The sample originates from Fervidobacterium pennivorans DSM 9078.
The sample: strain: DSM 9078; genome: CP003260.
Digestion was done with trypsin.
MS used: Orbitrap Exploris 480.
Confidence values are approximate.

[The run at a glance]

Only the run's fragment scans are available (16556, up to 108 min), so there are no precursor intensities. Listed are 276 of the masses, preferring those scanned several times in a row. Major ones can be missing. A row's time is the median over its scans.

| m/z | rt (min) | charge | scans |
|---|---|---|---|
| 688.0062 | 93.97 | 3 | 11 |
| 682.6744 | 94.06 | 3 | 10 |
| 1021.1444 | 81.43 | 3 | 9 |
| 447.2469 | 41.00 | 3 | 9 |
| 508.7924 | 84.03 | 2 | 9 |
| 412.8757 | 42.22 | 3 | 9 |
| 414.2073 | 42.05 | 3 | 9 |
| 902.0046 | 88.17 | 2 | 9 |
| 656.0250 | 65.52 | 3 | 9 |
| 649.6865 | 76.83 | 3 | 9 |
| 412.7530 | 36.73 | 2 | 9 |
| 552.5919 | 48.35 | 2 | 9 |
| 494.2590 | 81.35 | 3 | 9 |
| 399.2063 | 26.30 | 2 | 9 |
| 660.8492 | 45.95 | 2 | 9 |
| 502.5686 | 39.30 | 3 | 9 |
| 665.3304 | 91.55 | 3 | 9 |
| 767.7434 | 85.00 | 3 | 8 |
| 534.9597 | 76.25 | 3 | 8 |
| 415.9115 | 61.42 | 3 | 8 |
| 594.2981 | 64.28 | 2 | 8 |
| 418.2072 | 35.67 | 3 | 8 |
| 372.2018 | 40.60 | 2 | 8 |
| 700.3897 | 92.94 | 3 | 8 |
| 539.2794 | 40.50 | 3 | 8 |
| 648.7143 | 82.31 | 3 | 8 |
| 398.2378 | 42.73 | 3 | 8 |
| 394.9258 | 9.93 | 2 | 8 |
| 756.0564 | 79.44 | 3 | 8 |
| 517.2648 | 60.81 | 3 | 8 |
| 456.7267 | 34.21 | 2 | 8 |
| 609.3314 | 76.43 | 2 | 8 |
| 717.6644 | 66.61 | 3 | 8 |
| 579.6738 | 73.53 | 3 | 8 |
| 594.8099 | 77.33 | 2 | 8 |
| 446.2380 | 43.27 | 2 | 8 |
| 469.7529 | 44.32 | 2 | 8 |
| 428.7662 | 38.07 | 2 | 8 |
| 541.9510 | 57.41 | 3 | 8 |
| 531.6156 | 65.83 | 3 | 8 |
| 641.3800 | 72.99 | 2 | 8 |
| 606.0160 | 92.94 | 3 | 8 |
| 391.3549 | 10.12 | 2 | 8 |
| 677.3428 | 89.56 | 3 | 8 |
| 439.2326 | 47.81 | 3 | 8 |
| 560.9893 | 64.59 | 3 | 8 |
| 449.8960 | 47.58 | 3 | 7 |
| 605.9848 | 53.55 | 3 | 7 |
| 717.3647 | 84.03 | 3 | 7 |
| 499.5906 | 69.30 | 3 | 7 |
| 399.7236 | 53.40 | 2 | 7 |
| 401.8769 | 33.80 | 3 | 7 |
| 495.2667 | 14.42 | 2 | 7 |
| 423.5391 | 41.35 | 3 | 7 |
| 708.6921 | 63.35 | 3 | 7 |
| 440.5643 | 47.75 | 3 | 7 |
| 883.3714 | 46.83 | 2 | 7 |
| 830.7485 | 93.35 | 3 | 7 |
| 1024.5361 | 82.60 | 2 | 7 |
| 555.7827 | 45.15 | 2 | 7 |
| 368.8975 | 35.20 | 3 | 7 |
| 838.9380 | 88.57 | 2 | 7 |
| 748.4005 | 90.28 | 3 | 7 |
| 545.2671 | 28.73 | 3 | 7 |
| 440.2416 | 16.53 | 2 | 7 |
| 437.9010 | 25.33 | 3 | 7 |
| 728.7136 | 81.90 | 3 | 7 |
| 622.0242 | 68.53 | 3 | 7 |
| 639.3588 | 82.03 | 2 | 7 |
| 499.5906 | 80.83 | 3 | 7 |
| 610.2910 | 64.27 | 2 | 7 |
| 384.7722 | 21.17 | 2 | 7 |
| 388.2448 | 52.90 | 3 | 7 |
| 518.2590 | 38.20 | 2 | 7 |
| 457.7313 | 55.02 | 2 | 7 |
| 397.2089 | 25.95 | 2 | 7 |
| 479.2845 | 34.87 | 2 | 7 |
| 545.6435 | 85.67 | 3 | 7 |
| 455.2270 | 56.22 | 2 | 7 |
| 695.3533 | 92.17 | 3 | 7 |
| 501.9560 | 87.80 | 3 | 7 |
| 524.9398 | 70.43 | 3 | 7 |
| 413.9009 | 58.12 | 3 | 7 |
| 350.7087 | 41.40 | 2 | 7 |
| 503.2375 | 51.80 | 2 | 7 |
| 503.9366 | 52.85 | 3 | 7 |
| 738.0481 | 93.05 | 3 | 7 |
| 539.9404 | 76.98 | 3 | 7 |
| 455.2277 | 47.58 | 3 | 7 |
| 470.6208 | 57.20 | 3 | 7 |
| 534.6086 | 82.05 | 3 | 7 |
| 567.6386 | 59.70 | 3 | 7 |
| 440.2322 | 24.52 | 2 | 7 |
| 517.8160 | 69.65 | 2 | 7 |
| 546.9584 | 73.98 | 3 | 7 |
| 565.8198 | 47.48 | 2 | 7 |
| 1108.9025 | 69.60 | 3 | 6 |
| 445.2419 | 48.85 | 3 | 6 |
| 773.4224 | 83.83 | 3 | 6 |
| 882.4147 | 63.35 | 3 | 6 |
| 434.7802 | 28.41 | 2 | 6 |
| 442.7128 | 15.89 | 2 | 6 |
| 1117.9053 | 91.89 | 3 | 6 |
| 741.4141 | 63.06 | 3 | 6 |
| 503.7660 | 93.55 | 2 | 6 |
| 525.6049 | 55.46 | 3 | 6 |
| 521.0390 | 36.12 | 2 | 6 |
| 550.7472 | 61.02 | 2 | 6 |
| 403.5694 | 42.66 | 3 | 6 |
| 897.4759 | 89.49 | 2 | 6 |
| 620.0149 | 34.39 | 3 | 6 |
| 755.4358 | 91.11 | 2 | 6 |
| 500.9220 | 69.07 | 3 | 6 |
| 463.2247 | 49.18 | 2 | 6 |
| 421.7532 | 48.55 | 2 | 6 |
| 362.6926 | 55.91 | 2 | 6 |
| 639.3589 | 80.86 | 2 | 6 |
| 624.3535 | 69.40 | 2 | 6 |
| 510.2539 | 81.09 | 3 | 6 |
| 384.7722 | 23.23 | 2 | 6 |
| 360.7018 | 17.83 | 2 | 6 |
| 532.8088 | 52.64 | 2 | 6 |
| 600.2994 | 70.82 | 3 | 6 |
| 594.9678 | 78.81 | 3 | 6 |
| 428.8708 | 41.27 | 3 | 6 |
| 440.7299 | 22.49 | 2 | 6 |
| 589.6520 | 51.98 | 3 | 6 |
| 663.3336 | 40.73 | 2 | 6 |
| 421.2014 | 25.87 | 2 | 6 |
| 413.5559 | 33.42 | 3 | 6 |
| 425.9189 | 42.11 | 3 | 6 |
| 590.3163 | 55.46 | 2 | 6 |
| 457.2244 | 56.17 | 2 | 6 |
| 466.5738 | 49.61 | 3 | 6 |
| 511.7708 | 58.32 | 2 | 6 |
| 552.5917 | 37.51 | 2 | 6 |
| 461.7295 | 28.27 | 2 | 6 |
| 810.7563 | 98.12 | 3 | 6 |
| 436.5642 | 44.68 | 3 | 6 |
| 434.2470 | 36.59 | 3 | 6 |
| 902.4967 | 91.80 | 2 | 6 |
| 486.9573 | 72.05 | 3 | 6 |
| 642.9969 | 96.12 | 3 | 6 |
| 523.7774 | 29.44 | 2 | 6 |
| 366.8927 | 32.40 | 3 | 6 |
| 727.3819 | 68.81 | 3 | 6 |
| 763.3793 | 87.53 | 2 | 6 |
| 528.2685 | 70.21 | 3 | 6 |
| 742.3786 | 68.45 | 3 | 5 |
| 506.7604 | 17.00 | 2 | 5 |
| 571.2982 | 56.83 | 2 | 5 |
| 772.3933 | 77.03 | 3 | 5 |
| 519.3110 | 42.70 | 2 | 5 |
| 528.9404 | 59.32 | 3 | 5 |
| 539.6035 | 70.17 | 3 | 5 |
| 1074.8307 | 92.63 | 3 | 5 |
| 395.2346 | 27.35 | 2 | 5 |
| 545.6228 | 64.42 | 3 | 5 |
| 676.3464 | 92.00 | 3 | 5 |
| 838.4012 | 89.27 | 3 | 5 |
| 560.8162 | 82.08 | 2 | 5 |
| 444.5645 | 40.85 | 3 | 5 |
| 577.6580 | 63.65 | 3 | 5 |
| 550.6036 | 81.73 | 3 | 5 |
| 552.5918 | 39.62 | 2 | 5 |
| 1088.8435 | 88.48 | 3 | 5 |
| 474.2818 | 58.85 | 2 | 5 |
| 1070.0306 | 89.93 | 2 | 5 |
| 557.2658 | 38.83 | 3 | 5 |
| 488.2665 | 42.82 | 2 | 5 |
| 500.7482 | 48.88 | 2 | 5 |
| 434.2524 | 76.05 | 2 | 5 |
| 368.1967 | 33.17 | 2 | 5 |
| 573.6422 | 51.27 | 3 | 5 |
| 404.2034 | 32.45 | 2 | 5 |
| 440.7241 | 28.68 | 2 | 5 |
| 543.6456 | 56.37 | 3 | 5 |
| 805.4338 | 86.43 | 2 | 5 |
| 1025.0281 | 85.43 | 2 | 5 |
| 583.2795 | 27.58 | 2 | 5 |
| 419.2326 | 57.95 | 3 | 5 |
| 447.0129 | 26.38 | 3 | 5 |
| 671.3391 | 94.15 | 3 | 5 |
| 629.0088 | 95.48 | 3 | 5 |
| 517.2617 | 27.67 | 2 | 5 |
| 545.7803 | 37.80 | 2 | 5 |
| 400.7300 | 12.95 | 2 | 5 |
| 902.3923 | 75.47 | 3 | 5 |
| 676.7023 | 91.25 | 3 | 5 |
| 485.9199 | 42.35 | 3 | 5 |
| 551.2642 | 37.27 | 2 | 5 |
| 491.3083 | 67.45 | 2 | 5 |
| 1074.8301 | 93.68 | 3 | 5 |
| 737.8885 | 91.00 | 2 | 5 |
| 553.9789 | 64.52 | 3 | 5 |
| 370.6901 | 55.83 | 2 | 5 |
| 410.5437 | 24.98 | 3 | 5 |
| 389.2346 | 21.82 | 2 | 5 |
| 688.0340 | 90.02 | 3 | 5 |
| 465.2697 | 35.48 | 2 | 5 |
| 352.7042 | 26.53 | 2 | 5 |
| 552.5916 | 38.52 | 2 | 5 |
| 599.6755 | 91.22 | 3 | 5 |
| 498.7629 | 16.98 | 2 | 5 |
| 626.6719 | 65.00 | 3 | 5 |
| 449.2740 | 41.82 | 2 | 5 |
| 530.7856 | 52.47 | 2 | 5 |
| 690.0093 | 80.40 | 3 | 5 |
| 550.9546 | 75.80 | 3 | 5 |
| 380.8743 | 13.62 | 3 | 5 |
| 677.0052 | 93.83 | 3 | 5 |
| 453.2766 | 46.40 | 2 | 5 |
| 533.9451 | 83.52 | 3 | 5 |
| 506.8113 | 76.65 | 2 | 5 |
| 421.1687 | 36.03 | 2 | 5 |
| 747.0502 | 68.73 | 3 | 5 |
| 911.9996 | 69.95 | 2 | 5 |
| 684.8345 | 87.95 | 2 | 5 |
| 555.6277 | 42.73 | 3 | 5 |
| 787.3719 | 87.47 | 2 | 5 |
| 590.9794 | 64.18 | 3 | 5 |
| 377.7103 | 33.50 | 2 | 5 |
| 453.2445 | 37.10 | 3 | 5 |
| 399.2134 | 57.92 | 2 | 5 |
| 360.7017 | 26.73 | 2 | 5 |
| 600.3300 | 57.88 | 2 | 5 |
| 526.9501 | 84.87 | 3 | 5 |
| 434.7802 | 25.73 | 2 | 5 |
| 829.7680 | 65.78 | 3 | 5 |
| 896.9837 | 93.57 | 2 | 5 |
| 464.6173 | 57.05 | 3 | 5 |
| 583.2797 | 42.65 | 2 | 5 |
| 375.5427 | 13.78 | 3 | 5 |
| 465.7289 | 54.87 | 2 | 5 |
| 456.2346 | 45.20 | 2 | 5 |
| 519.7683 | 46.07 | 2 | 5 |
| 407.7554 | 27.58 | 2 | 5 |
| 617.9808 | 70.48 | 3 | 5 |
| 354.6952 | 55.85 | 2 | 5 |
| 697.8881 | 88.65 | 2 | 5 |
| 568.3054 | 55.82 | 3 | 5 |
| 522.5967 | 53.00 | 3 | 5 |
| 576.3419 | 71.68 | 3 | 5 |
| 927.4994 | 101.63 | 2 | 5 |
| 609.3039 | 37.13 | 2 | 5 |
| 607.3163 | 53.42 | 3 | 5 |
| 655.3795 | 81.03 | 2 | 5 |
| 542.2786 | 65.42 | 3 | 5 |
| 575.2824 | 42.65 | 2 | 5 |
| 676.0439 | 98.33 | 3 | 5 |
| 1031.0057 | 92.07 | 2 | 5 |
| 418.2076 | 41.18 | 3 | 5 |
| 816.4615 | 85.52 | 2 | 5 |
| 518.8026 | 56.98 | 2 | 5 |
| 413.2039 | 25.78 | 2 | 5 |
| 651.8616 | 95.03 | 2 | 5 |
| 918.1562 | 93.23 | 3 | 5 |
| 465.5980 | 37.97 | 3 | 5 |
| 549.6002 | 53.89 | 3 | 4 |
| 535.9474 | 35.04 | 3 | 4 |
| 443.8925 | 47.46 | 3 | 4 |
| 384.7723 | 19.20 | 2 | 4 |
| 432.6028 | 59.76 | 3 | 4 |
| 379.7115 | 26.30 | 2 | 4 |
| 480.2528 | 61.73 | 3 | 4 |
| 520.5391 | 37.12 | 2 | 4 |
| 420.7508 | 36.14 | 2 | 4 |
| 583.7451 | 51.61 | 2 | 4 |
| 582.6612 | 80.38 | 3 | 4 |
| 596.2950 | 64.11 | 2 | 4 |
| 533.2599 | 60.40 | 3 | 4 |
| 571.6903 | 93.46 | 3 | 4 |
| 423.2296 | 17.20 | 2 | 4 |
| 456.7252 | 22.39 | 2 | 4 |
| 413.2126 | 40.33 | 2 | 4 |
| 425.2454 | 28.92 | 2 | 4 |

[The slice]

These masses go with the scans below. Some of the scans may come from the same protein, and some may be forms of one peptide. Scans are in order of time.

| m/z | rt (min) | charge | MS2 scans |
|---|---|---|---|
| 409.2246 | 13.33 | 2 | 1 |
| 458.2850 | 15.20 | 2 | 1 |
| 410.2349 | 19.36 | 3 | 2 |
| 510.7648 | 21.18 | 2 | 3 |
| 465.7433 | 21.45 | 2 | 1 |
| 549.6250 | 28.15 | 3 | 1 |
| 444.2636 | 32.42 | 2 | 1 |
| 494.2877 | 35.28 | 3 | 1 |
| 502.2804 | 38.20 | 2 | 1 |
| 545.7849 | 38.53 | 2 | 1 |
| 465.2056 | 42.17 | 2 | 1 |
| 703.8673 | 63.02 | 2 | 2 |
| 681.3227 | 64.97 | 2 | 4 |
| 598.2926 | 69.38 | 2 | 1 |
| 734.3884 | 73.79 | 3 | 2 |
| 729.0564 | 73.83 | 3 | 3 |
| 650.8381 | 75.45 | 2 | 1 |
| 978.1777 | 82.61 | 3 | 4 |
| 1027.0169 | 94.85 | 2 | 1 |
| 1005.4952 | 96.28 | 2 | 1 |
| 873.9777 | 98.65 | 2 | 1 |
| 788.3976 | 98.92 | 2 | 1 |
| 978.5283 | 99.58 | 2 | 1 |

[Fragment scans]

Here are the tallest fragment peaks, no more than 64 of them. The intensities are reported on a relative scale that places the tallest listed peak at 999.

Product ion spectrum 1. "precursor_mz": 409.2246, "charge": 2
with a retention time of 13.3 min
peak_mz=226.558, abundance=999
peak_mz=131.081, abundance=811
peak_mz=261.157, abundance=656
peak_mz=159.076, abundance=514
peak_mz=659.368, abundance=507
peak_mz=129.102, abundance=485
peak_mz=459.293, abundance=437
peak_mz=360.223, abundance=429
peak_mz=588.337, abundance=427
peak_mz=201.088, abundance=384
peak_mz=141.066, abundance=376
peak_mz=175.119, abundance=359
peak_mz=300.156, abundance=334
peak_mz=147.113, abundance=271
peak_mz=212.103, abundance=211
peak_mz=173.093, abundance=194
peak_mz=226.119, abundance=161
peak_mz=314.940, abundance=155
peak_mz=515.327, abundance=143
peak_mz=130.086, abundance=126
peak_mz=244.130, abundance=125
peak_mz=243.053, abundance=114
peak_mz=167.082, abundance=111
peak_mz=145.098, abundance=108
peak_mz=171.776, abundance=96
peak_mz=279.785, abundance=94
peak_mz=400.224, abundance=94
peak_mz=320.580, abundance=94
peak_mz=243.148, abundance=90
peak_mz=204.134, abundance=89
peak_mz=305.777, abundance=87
Shortlist:
1. GTAEVVNK | near certain
From: Dihydrolipoyl dehydrogenase (Ferpe_0825, H9UBP8)
Annotated peaks: 129.102 = y(1)-H2O, 130.086 = y(1)-NH3, 131.081 = a(2), 141.066 = b(2)-H2O, 145.098 = int. TA-CO, 147.113 = y(1), 159.076 = b(2), 173.093 = int. TA, 201.088 = int. AE, 212.103 = b(3)-H2O, 243.148 = y(2)-H2O, 244.130 = y(2)-NH3, 261.157 = y(2), 300.156 = int. AEV, 360.223 = y(3), 400.224 = precursor-H2O++, 459.293 = y(4), 588.337 = y(5), 659.368 = y(6)

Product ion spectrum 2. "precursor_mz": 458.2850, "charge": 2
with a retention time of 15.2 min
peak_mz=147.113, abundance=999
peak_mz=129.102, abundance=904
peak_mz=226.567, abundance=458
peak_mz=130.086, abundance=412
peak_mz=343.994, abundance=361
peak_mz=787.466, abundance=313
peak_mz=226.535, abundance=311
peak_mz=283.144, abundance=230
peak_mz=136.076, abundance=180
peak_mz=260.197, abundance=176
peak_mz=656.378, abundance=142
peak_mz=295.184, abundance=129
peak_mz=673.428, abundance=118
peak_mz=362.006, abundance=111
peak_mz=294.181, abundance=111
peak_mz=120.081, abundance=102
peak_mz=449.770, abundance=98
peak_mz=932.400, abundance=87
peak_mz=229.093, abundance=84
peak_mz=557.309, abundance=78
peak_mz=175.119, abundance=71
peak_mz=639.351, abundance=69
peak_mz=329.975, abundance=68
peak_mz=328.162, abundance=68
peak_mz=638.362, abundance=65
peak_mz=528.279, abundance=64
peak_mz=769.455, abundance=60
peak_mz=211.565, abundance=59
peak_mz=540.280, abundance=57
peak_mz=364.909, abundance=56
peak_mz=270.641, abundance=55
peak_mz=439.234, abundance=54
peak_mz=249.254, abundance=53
Shortlist:
1. KNNVTVIK | near certain
From: Dihydrolipoyl dehydrogenase (Ferpe_0825, H9UBP8)
Annotated peaks: 129.102 = y(1)-H2O, 130.086 = y(1)-NH3, 147.113 = y(1), 229.093 = int. NN, 260.197 = y(2), 270.641 = b(5)-NH3++, 328.162 = int. NNV, 439.234 = b(4)-NH3, 449.770 = precursor-NH3++, 540.280 = b(5)-NH3, 557.309 = b(5), 638.362 = b(6)-H2O, 639.351 = b(6)-NH3, 656.378 = b(6), 673.428 = y(6), 769.455 = b(7), 787.466 = y(7)

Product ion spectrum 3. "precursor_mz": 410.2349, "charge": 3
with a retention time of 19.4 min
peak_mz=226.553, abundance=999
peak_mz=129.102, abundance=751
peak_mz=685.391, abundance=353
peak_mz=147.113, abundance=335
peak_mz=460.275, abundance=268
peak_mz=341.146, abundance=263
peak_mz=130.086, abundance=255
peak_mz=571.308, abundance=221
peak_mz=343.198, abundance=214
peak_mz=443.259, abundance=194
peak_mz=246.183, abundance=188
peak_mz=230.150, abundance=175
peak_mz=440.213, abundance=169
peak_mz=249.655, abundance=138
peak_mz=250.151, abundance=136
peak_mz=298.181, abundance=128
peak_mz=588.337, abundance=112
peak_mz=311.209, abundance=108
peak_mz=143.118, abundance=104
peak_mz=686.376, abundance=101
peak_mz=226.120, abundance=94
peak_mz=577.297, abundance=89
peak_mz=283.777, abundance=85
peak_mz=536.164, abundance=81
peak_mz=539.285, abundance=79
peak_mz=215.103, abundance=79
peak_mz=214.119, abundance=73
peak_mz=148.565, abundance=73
Shortlist:
1. TKVNTPQDVVK | near certain
From: 2-oxoacid:ferredoxin oxidoreductase, beta subunit (Ferpe_0350, H9UAE8)
Annotated peaks: 129.102 = y(1)-H2O, 130.086 = y(1)-NH3, 147.113 = y(1), 214.119 = int. VN, 215.103 = int. DV, 226.120 = int. PQ, 230.150 = b(2), 246.183 = y(2), 311.209 = b(3)-H2O, 341.146 = int. PQD, 343.198 = y(6)++, 440.213 = int. PQDV, 443.259 = b(4), 460.275 = y(4), 539.285 = int. PQDVV, 571.308 = y(5)-NH3, 588.337 = y(5), 685.391 = y(6)

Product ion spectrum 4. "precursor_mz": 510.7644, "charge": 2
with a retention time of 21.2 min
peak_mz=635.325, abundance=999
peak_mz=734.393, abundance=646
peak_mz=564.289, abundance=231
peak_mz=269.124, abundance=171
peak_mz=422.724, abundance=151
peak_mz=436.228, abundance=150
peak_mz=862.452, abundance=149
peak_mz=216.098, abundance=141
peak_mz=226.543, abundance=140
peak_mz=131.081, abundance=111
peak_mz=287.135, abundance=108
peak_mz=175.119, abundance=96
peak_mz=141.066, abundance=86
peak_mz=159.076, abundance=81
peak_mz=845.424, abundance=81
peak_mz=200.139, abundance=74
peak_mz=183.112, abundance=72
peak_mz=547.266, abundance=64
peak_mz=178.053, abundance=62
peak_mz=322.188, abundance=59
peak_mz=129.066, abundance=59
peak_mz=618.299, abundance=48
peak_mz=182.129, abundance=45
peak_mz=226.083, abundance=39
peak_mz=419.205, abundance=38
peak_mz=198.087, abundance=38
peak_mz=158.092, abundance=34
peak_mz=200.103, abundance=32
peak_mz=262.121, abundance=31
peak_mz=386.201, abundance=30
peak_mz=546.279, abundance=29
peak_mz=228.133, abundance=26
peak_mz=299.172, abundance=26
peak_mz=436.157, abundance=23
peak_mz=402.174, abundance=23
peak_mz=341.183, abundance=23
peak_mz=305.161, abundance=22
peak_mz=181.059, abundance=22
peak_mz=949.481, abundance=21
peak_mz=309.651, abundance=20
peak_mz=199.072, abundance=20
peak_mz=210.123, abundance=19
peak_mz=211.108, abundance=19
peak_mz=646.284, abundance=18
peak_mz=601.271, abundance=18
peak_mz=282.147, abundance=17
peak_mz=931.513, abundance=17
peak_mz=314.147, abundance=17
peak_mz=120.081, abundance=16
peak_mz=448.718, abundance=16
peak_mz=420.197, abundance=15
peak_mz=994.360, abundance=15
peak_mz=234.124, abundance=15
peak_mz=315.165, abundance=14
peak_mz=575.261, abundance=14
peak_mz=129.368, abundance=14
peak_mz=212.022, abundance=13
Shortlist:
1. ASQVAQNFR | near certain
From: Prepilin-type N-terminal cleavage/methylation domain-containing protein (Ferpe_0619, H9UB55)
Annotated peaks: 120.081 = F immonium, 131.081 = a(2), 141.066 = b(2)-H2O, 158.092 = y(1)-NH3, 159.076 = b(2), 175.119 = y(1), 198.087 = int. SQ-H2O, 200.103 = int. AQ, 200.139 = int. QV-CO, 216.098 = int. SQ, 228.133 = int. QV, 269.124 = b(3)-H2O, 287.135 = b(3), 299.172 = int. QVA, 305.161 = y(2)-NH3, 309.651 = y(5)-NH3++, 314.147 = int. AQN, 315.165 = int. SQV, 322.188 = y(2), 386.201 = b(4), 419.205 = y(3)-NH3, 436.228 = y(3), 546.279 = y(4)-H2O, 547.266 = y(4)-NH3, 564.289 = y(4), 618.299 = y(5)-NH3, 635.325 = y(5), 734.393 = y(6), 845.424 = y(7)-NH3, 862.452 = y(7), 949.481 = y(8)

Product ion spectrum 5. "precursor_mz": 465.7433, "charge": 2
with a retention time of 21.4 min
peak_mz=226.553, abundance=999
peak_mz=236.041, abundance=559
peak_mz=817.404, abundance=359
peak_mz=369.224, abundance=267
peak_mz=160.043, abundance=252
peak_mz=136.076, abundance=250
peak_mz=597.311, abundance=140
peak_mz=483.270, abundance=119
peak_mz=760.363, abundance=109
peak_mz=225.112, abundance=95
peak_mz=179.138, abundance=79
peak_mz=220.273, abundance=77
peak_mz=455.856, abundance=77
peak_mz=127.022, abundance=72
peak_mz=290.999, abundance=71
Shortlist:
1. LGYNNPPR | near certain
From: Carbohydrate ABC transporter substrate-binding protein, CUT1 family (Ferpe_1718, H9UE31)
Annotated peaks: 136.076 = Y immonium, 369.224 = y(3), 483.270 = y(4), 597.311 = y(5), 760.363 = y(6), 817.404 = y(7)

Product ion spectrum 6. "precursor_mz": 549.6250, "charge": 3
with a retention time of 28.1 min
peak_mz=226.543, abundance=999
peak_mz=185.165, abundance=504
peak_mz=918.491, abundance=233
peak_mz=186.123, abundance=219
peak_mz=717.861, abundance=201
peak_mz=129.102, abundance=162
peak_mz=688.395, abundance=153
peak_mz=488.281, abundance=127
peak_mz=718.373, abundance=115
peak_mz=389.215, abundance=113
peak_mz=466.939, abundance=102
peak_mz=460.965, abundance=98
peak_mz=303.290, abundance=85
Shortlist:
1. VIDSEGKTETVVVDR | very likely
From: Dihydrolipoyl dehydrogenase (Ferpe_0825, H9UBP8)
Annotated peaks: 185.165 = a(2), 186.123 = int. GK, 389.215 = y(3), 488.281 = y(4), 688.395 = y(6), 717.861 = y(13)++, 918.491 = y(8)

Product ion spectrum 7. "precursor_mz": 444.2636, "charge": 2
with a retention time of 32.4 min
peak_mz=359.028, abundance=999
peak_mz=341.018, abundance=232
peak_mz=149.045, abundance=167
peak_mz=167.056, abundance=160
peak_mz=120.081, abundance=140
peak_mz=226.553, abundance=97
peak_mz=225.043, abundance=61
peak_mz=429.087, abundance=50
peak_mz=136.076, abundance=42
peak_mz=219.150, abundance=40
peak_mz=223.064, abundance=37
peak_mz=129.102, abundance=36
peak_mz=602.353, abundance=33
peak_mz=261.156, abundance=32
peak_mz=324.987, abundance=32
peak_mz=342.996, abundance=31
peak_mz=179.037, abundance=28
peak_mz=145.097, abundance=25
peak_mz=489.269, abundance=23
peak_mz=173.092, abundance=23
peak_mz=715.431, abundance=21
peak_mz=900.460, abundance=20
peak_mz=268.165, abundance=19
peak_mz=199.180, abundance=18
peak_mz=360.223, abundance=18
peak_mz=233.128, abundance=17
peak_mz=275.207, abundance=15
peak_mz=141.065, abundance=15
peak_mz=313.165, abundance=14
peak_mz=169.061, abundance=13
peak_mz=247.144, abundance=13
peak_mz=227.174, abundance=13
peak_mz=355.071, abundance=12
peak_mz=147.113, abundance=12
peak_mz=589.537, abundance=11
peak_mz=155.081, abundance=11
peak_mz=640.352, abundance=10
Shortlist:
1. ATLIEVNK | very likely
From: 2-oxoacid:ferredoxin oxidoreductase, gamma subunit (Ferpe_0351, H9UAE9)
Annotated peaks: 129.102 = y(1)-H2O, 145.097 = a(2), 147.113 = y(1), 155.081 = b(2)-H2O, 173.092 = b(2), 261.156 = y(2), 268.165 = b(3)-H2O, 360.223 = y(3), 489.269 = y(4), 602.353 = y(5), 715.431 = y(6)

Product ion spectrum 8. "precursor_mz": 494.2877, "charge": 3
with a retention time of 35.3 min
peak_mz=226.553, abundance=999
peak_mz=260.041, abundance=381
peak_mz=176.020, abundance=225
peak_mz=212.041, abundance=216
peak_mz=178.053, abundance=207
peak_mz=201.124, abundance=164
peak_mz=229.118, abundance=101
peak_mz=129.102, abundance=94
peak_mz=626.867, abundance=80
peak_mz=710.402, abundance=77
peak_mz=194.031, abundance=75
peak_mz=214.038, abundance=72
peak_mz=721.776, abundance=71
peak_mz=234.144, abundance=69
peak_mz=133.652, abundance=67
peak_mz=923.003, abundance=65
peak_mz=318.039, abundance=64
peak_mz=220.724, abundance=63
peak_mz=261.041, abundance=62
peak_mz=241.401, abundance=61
Shortlist:
1. VEVSGVRPNPVLSK | toss-up
From: Fe-dependent oxidoreductase, alcohol dehydrogenase (Ferpe_1959, H9UER4), if the peptide is right
Annotated peaks: 129.102 = y(1)-H2O, 201.124 = a(2), 229.118 = b(2), 234.144 = y(2), 626.867 = y(12)++

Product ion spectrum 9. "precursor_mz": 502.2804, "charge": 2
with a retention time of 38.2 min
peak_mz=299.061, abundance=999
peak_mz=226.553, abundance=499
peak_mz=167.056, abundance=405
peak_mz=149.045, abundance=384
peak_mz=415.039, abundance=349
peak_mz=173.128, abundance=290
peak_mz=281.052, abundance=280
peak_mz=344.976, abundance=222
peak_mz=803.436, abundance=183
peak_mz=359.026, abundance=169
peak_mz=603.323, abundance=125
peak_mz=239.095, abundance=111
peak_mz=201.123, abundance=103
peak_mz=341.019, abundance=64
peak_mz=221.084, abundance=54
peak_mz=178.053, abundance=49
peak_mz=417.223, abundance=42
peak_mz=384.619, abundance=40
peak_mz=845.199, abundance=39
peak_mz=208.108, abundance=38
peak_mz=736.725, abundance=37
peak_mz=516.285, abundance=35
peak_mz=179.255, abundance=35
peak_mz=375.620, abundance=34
Shortlist:
1. SISISVARGGG | very likely
From: Keratin, type II cytoskeletal 1 (KRT1, P04264, Homo sapiens) (or a close relative), a common contaminant
Annotated peaks: 173.128 = a(2), 201.123 = b(2), 417.223 = y(5), 516.285 = y(6), 603.323 = y(7), 803.436 = y(9)

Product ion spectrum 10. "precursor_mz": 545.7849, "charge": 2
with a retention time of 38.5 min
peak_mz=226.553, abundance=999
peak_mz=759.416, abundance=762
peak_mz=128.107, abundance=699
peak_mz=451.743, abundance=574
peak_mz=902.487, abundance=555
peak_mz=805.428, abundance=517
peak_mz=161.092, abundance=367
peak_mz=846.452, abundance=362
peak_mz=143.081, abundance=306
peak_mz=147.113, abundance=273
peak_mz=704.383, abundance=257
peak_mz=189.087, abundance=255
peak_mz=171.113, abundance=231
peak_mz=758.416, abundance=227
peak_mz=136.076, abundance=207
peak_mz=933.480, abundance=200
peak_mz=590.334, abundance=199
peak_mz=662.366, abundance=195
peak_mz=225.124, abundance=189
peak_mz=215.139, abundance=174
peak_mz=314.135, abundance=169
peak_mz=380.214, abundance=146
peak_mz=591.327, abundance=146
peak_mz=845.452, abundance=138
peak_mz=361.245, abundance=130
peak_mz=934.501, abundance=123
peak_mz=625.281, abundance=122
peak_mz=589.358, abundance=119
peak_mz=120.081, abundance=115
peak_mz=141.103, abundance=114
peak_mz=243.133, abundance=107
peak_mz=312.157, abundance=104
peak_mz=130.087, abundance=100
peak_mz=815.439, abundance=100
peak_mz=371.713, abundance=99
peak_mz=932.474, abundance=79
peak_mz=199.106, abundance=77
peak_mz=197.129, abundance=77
Shortlist:
1. STPTDLDTLK | near certain
From: Prepilin-type N-terminal cleavage/methylation domain-containing protein (Ferpe_0619, H9UB55)
Annotated peaks: 130.087 = y(1)-NH3, 147.113 = y(1), 161.092 = a(2), 189.087 = b(2), 314.135 = int. PTD, 361.245 = y(3), 451.743 = y(8)++, 589.358 = y(5), 704.383 = y(6), 805.428 = y(7), 902.487 = y(8)

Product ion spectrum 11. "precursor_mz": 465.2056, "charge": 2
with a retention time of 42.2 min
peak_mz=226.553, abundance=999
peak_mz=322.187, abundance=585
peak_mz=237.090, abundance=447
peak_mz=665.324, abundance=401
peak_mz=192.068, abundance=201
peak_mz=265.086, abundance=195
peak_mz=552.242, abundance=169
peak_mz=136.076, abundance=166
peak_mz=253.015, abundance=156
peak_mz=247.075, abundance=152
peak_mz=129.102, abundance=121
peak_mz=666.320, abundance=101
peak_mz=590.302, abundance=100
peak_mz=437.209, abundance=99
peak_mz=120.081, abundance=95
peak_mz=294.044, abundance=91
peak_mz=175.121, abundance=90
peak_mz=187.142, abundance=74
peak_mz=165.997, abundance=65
Shortlist: no reliable match

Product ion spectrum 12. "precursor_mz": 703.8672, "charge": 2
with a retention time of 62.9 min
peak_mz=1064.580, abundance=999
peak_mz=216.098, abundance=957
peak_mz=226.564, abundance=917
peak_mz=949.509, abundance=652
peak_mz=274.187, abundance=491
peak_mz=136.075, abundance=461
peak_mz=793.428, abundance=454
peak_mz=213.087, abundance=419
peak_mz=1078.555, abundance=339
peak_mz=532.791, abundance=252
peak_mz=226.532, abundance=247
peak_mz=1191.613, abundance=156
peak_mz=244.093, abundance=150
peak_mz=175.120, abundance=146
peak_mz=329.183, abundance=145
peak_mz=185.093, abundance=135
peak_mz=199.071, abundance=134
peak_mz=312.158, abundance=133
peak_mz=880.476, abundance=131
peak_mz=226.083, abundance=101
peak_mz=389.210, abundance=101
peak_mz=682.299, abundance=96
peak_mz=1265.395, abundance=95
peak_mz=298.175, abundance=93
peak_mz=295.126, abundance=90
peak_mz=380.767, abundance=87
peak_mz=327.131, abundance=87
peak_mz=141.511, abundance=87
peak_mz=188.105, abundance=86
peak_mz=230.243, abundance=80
Shortlist:
1. TNIEGVYAIGDVR | near certain
From: Dihydrolipoyl dehydrogenase (Ferpe_0825, H9UBP8)
Annotated peaks: 136.075 = Y immonium, 175.120 = y(1), 188.105 = a(2), 199.071 = b(2)-NH3, 216.098 = b(2), 274.187 = y(2), 312.158 = b(3)-NH3, 329.183 = b(3), 389.210 = y(3), 793.428 = y(7), 949.509 = y(9), 1078.555 = y(10)

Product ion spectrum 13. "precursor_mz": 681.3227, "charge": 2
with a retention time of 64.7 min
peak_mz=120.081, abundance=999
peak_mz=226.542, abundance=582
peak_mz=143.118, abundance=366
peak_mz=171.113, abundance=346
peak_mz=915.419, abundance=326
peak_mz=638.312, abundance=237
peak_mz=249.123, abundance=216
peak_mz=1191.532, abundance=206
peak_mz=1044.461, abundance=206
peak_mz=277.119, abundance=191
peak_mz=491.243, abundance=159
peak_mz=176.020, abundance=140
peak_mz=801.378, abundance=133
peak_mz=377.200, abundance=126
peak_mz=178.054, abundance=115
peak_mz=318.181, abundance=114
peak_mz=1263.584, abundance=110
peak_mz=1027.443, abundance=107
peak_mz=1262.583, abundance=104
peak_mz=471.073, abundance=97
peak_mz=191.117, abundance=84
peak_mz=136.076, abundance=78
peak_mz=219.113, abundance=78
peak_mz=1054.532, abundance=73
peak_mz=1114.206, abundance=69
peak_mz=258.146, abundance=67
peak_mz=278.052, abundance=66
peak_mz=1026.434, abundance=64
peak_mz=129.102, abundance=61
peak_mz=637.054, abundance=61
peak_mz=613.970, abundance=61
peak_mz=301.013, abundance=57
Shortlist:
1. VAFENYFNTEK | near certain
From: Prepilin-type N-terminal cleavage/methylation domain-containing protein (Ferpe_0619, H9UB55)
Annotated peaks: 120.081 = F immonium, 129.102 = y(1)-H2O, 136.076 = Y immonium, 143.118 = a(2), 171.113 = b(2), 191.117 = int. AF-CO, 219.113 = int. AF, 249.123 = int. FE-CO, 258.146 = y(2)-H2O, 277.119 = int. FE, 318.181 = b(3), 377.200 = y(3), 491.243 = y(4), 638.312 = y(5), 801.378 = y(6), 915.419 = y(7), 1027.443 = y(8)-NH3, 1044.461 = y(8), 1191.532 = y(9)

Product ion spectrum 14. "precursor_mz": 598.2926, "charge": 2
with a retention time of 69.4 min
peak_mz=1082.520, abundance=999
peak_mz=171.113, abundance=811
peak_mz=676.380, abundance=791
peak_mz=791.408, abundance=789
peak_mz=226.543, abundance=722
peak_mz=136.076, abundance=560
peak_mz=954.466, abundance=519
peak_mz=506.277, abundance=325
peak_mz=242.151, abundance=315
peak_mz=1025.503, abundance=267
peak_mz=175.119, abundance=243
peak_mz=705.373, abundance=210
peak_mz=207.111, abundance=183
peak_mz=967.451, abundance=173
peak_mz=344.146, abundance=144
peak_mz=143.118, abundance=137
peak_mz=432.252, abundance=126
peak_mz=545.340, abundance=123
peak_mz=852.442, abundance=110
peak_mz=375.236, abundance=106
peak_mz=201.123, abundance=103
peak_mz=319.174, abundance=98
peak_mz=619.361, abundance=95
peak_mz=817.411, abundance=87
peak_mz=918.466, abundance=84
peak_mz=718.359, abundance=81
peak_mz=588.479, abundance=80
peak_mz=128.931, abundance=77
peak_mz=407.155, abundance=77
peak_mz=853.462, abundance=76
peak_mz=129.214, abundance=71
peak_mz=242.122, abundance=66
Shortlist:
1. IDDFC[Carbamidomethyl]ILSGR | near certain
From: Chloramphenicol acetyltransferase (Ferpe_1105, H9UCG6)
Annotated peaks: 175.119 = y(1), 201.123 = a(2), 319.174 = y(3), 344.146 = b(3), 432.252 = y(4), 545.340 = y(5), 705.373 = y(6), 852.442 = y(7)
Likely co-fragmented peptide: IGAYDGIMSLR/2 at m/z 598.31, with 171.113 = b(2), 242.151 = b(3), 375.236 = y(3), 506.277 = y(4), 619.361 = y(5), 676.380 = y(6), 791.408 = y(7), 954.466 = y(8), 1025.503 = y(9)

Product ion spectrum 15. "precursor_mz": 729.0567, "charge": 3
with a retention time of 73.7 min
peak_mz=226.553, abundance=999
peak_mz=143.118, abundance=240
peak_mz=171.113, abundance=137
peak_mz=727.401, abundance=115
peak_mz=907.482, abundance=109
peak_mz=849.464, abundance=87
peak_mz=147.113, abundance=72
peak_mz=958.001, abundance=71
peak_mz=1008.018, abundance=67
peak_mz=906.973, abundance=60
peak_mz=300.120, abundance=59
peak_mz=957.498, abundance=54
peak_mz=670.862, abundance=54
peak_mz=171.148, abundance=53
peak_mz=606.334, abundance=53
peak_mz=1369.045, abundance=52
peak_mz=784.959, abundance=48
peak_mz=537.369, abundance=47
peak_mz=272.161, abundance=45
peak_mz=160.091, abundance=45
Shortlist:
1. GITTDMIIEGSRPSGLPELAK | very likely
From: Uncharacterized protein (Ferpe_0829, H9UBQ2)
Annotated peaks: 143.118 = a(2), 147.113 = y(1), 171.113 = b(2), 272.161 = b(3), 606.334 = y(12)++, 670.862 = y(13)++, 727.401 = y(14)++, 849.464 = y(16)++, 906.973 = y(17)++, 907.482 = y(17)++ isotope, 957.498 = y(18)++, 958.001 = y(18)++ isotope, 1008.018 = y(19)++

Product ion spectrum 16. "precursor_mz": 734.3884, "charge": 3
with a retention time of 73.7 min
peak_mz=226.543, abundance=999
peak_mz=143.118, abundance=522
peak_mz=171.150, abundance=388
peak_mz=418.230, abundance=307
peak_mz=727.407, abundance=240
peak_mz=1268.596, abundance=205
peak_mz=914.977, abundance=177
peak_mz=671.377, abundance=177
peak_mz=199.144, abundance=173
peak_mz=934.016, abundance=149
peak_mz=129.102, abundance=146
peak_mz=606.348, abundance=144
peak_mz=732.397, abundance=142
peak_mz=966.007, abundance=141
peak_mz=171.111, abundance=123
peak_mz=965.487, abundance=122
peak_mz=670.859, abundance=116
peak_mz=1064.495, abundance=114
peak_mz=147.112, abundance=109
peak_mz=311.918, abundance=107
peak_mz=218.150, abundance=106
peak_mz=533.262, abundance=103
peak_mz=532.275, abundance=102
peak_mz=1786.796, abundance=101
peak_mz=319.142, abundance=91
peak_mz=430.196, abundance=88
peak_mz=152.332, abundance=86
Against scan 15, this peptide measures about 16.00 Da heavier. Recurring here: scan 15's b(2), y(1), y(12)++, y(13)++ and y(14)++. Moved by the same mass, divided by the ion's charge: scan 15's y(17)++ to 914.977, y(18)++ to 965.487.
Shortlist:
1. GITTDM[Oxidation]IIEGSRPSGLPELAK | very likely
From: Uncharacterized protein (Ferpe_0829, H9UBQ2)
Annotated peaks: 129.102 = y(1)-H2O, 143.118 = a(2), 147.112 = y(1), 171.111 = b(2), 218.150 = y(2), 606.348 = y(12)++, 670.859 = y(13)++, 727.407 = y(14)++, 914.977 = y(17)++, 965.487 = y(18)++

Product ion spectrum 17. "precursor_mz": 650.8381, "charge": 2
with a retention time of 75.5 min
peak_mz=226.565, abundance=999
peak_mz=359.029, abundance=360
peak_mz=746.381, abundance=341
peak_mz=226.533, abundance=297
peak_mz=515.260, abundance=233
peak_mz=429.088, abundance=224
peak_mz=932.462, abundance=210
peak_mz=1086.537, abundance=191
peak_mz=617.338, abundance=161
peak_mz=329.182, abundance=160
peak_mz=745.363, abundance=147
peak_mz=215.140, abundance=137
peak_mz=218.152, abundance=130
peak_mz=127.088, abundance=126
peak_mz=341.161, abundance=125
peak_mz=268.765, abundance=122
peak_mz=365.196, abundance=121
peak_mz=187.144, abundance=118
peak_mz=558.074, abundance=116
Shortlist:
1. ITGPWEVNWAK | near certain
From: Carbohydrate ABC transporter substrate-binding protein, CUT1 family (Ferpe_1718, H9UE31)
Annotated peaks: 187.144 = a(2), 215.140 = b(2), 218.152 = y(2), 341.161 = int. GPW, 515.260 = y(8)++, 617.338 = y(5), 746.381 = y(6), 932.462 = y(7), 1086.537 = y(9)

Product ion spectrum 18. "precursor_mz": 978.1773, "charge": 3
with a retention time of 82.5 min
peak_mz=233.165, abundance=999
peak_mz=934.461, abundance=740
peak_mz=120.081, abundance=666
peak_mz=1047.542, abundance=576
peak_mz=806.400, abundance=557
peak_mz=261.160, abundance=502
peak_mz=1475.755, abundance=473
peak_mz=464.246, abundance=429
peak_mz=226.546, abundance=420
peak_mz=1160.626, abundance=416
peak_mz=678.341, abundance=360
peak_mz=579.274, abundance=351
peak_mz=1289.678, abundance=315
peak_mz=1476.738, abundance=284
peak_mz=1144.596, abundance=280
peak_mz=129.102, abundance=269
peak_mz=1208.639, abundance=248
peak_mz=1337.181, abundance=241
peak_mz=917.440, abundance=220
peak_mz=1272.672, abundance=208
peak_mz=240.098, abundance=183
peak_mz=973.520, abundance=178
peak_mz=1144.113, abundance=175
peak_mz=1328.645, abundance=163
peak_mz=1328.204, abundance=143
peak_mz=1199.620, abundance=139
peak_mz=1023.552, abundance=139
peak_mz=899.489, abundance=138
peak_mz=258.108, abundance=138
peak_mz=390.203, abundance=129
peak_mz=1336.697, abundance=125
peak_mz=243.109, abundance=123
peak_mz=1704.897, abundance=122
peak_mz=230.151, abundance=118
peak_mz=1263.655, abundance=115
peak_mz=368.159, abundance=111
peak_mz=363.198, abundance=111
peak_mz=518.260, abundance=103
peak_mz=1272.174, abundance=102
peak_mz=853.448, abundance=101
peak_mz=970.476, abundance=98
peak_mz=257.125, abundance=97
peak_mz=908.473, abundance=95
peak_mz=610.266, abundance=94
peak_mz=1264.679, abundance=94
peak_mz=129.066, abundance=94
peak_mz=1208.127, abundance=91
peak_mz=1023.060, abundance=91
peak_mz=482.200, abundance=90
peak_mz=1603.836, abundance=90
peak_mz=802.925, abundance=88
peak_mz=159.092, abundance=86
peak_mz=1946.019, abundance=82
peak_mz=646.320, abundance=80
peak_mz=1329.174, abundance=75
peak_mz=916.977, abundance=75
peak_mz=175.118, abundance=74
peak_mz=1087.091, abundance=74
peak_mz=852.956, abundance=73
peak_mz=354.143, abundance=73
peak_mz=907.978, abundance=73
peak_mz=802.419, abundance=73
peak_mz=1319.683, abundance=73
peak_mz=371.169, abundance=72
Shortlist:
1. FLEQQNQVLQTKWELLQQVDTSTR | near certain
From: Keratin, type II cytoskeletal 1 (KRT1, P04264, Homo sapiens) (or a close relative), a common contaminant
Annotated peaks: 120.081 = F immonium, 159.092 = W immonium, 175.118 = y(1), 230.151 = int. TK, 233.165 = a(2), 240.098 = int. EQ-H2O, 243.109 = int. QN, 257.125 = int. QQ, 258.108 = int. EQ, 261.160 = b(2), 363.198 = y(3), 371.169 = int. QQN, 390.203 = b(3), 464.246 = y(4), 518.260 = b(4), 579.274 = y(5), 646.320 = b(5), 678.341 = y(6), 802.419 = y(13)++, 802.925 = y(13)++ isotope, 806.400 = y(7), 852.956 = y(14)++, 907.978 = y(15)-H2O++, 908.473 = y(15)-NH3++, 916.977 = y(15)++, 917.440 = y(8)-NH3, 934.461 = y(8), 970.476 = b(8)-NH3, 973.520 = y(16)++, 1023.060 = y(17)++, 1023.552 = y(17)++ isotope, 1047.542 = y(9), 1087.091 = y(18)++, 1144.113 = y(19)++, 1160.626 = y(10), 1199.620 = y(20)-NH3++, 1208.127 = y(20)++, 1208.639 = y(20)++ isotope, 1263.655 = y(21)-NH3++, 1272.174 = y(21)++, 1272.672 = y(21)++ isotope, 1289.678 = y(11), 1329.174 = b(22)++, 1336.697 = y(22)++, 1475.755 = y(12), 1603.836 = y(13), 1704.897 = y(14), 1946.019 = y(16)

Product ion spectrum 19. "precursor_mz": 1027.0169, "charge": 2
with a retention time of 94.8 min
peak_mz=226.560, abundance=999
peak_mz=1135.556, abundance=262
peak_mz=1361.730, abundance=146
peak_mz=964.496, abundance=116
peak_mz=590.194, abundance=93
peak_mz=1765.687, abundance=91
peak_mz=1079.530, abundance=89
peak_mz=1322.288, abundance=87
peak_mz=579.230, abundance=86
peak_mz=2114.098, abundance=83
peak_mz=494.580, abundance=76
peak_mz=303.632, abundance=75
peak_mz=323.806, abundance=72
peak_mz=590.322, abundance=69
Shortlist:
1. MNFDAIIIGGGPGGYVC[Carbamidomethyl]AIK | very likely
From: Dihydrolipoyl dehydrogenase (Ferpe_0825, H9UBP8)
Annotated peaks: 579.230 = b(5), 590.322 = y(5), 964.496 = y(9), 1135.556 = y(12), 1361.730 = y(14)

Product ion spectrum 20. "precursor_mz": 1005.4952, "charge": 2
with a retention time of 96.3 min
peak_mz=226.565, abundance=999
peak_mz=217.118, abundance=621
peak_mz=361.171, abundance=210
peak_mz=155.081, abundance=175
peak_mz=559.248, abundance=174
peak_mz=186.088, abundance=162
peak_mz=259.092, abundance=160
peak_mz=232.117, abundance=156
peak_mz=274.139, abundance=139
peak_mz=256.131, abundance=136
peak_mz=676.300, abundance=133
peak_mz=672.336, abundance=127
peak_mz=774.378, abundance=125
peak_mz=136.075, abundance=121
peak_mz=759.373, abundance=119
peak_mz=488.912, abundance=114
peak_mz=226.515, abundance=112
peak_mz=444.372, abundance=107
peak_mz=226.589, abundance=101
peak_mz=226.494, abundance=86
Shortlist:
1. NAGYLSSVPANFELSVSGPT | toss-up
From: Prepilin-type N-terminal cleavage/methylation domain-containing protein (Ferpe_0619, H9UB55), if the peptide is right
Annotated peaks: 136.075 = Y immonium, 155.081 = int. GP, 186.088 = b(2), 217.118 = y(2), 256.131 = y(3)-H2O, 274.139 = y(3), 361.171 = y(4), 559.248 = int. PANFE, 672.336 = int. PANFEL, 676.300 = b(7)-NH3, 774.378 = b(8)-H2O

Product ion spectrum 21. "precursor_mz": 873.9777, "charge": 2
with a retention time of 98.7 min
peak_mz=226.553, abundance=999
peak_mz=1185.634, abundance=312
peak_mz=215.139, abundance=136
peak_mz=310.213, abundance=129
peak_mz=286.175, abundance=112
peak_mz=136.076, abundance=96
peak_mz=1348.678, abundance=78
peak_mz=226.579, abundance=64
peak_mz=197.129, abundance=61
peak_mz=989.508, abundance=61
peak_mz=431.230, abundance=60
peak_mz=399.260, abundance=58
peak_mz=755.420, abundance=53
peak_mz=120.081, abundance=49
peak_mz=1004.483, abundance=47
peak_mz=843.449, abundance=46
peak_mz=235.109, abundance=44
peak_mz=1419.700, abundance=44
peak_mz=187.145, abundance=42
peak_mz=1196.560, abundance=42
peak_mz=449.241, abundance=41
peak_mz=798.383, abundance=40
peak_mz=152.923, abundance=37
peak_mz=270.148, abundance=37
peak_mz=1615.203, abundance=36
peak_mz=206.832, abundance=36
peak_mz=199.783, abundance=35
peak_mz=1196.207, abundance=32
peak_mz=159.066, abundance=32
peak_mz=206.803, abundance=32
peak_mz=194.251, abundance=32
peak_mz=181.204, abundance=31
Shortlist:
1. LTIAYPVFSGFYAGIK | very likely
From: DUF5723 domain-containing protein (Ferpe_0352, H9UAF0)
Annotated peaks: 120.081 = F immonium, 136.076 = Y immonium, 187.145 = a(2), 197.129 = b(2)-H2O, 215.139 = b(2), 286.175 = int. TIA, 310.213 = b(3)-H2O, 399.260 = b(4), 431.230 = int. AYPV, 449.241 = int. TIAY, 755.420 = y(7), 989.508 = y(9), 1185.634 = y(11), 1348.678 = y(12)

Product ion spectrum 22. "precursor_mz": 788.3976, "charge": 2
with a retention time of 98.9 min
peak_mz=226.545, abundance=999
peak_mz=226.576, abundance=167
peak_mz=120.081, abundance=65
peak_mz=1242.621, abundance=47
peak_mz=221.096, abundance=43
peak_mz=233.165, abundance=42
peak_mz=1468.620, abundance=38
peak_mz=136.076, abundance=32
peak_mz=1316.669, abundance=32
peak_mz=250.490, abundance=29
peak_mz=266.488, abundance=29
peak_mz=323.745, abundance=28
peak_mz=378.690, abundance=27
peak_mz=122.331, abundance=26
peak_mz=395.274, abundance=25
Shortlist:
1. LFAEYDRFISLMA | toss-up
From: Uncharacterized protein (Ferpe_0829, H9UBQ2), if the peptide is right
Annotated peaks: 120.081 = F immonium, 136.076 = Y immonium, 221.096 = y(2), 233.165 = a(2), 1242.621 = b(10)

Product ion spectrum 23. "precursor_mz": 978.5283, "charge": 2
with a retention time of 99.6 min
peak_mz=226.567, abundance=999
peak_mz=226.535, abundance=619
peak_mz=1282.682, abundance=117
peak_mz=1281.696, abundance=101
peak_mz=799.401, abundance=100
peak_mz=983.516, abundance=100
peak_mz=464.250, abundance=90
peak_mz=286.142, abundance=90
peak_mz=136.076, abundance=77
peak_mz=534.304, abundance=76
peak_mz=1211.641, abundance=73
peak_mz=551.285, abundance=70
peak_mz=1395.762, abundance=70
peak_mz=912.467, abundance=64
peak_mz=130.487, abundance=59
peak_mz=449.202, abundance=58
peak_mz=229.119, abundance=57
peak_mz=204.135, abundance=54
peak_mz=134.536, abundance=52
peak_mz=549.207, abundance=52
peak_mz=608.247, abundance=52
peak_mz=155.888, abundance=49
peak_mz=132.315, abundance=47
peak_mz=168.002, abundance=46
Shortlist:
1. LDLGYIANLALTFSPYGK | very likely
From: DUF5723 domain-containing protein (Ferpe_0352, H9UAF0)
Annotated peaks: 136.076 = Y immonium, 204.135 = y(2), 229.119 = b(2), 286.142 = int. DLG, 449.202 = int. DLGY, 464.250 = y(4), 551.285 = y(5), 799.401 = y(7), 983.516 = y(9), 1281.696 = y(12)

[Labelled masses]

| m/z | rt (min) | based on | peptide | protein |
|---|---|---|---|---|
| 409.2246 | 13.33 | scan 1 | GTAEVVNK | Dihydrolipoyl dehydrogenase (H9UBP8) |
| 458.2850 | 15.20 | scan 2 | KNNVTVIK | Dihydrolipoyl dehydrogenase (H9UBP8) |
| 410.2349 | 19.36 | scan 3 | TKVNTPQDVVK | 2-oxoacid:ferredoxin oxidoreductase, beta subunit (H9UAE8) |
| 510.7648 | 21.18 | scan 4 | ASQVAQNFR | Prepilin-type N-terminal cleavage/methylation domain-containing protein (H9UB55) |
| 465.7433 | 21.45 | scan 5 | LGYNNPPR | Carbohydrate ABC transporter substrate-binding protein, CUT1 family (H9UE31) |
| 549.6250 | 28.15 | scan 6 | VIDSEGKTETVVVDR | Dihydrolipoyl dehydrogenase (H9UBP8) |
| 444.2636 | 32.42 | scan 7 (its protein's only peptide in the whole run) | ATLIEVNK | 2-oxoacid:ferredoxin oxidoreductase, gamma subunit (H9UAE9) (rests on one peptide) |
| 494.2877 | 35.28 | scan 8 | VEVSGVRPNPVLSK (uncertain) | Fe-dependent oxidoreductase, alcohol dehydrogenase (H9UER4), if the peptide is right |
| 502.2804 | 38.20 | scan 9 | SISISVARGGG | KRT1 of Homo sapiens (or a close relative), a contaminant |
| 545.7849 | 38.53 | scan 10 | STPTDLDTLK | Prepilin-type N-terminal cleavage/methylation domain-containing protein (H9UB55) |
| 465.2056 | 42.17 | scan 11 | no label | - |
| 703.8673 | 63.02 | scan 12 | TNIEGVYAIGDVR | Dihydrolipoyl dehydrogenase (H9UBP8) |
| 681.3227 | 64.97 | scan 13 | VAFENYFNTEK | Prepilin-type N-terminal cleavage/methylation domain-containing protein (H9UB55) |
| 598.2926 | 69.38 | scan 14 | IDDFC[Carbamidomethyl]ILSGR | Chloramphenicol acetyltransferase (H9UCG6) |
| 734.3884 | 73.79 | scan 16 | GITTDM[Oxidation]IIEGSRPSGLPELAK | Uncharacterized protein (H9UBQ2) |
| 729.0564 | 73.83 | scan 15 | GITTDMIIEGSRPSGLPELAK | Uncharacterized protein (H9UBQ2) |
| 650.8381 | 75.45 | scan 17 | ITGPWEVNWAK | Carbohydrate ABC transporter substrate-binding protein, CUT1 family (H9UE31) |
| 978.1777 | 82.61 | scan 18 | FLEQQNQVLQTKWELLQQVDTSTR | KRT1 of Homo sapiens (or a close relative), a contaminant |
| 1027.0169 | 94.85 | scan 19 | MNFDAIIIGGGPGGYVC[Carbamidomethyl]AIK | Dihydrolipoyl dehydrogenase (H9UBP8) |
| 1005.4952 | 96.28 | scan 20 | NAGYLSSVPANFELSVSGPT (uncertain) | Prepilin-type N-terminal cleavage/methylation domain-containing protein (H9UB55), if the peptide is right |
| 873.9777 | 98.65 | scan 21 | LTIAYPVFSGFYAGIK | DUF5723 domain-containing protein (H9UAF0) |
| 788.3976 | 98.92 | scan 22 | LFAEYDRFISLMA (uncertain) | Uncharacterized protein (H9UBQ2), if the peptide is right |
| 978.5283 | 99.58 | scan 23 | LDLGYIANLALTFSPYGK | DUF5723 domain-containing protein (H9UAF0) |

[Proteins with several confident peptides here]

- Scans 1, 2, 6, 12 and 19: 5 peptides of Dihydrolipoyl dehydrogenase (Ferpe_0825, H9UBP8). These scans cover residues 1-20, 103-118, 246-260 and 294-306 of its 455 residues.
- Scans 4, 10 and 13: 3 peptides of Prepilin-type N-terminal cleavage/methylation domain-containing protein (Ferpe_0619, H9UB55). These scans cover residues 37-45 and 49-69 of its 134 residues. Scan 20 may belong here too.
- Scans 5 and 17: 2 peptides of Carbohydrate ABC transporter substrate-binding protein, CUT1 family (Ferpe_1718, H9UE31). These scans cover residues 151-158 and 256-266 of its 416 residues.
- Scans 9 and 18: 2 peptides of Keratin, type II cytoskeletal 1 (KRT1, P04264, Homo sapiens), a common contaminant. These scans cover residues 75-85 and 200-223 of its 644 residues.
- Scans 21 and 23: 2 peptides of DUF5723 domain-containing protein (Ferpe_0352, H9UAF0). These scans cover residues 280-297 and 355-370 of its 390 residues.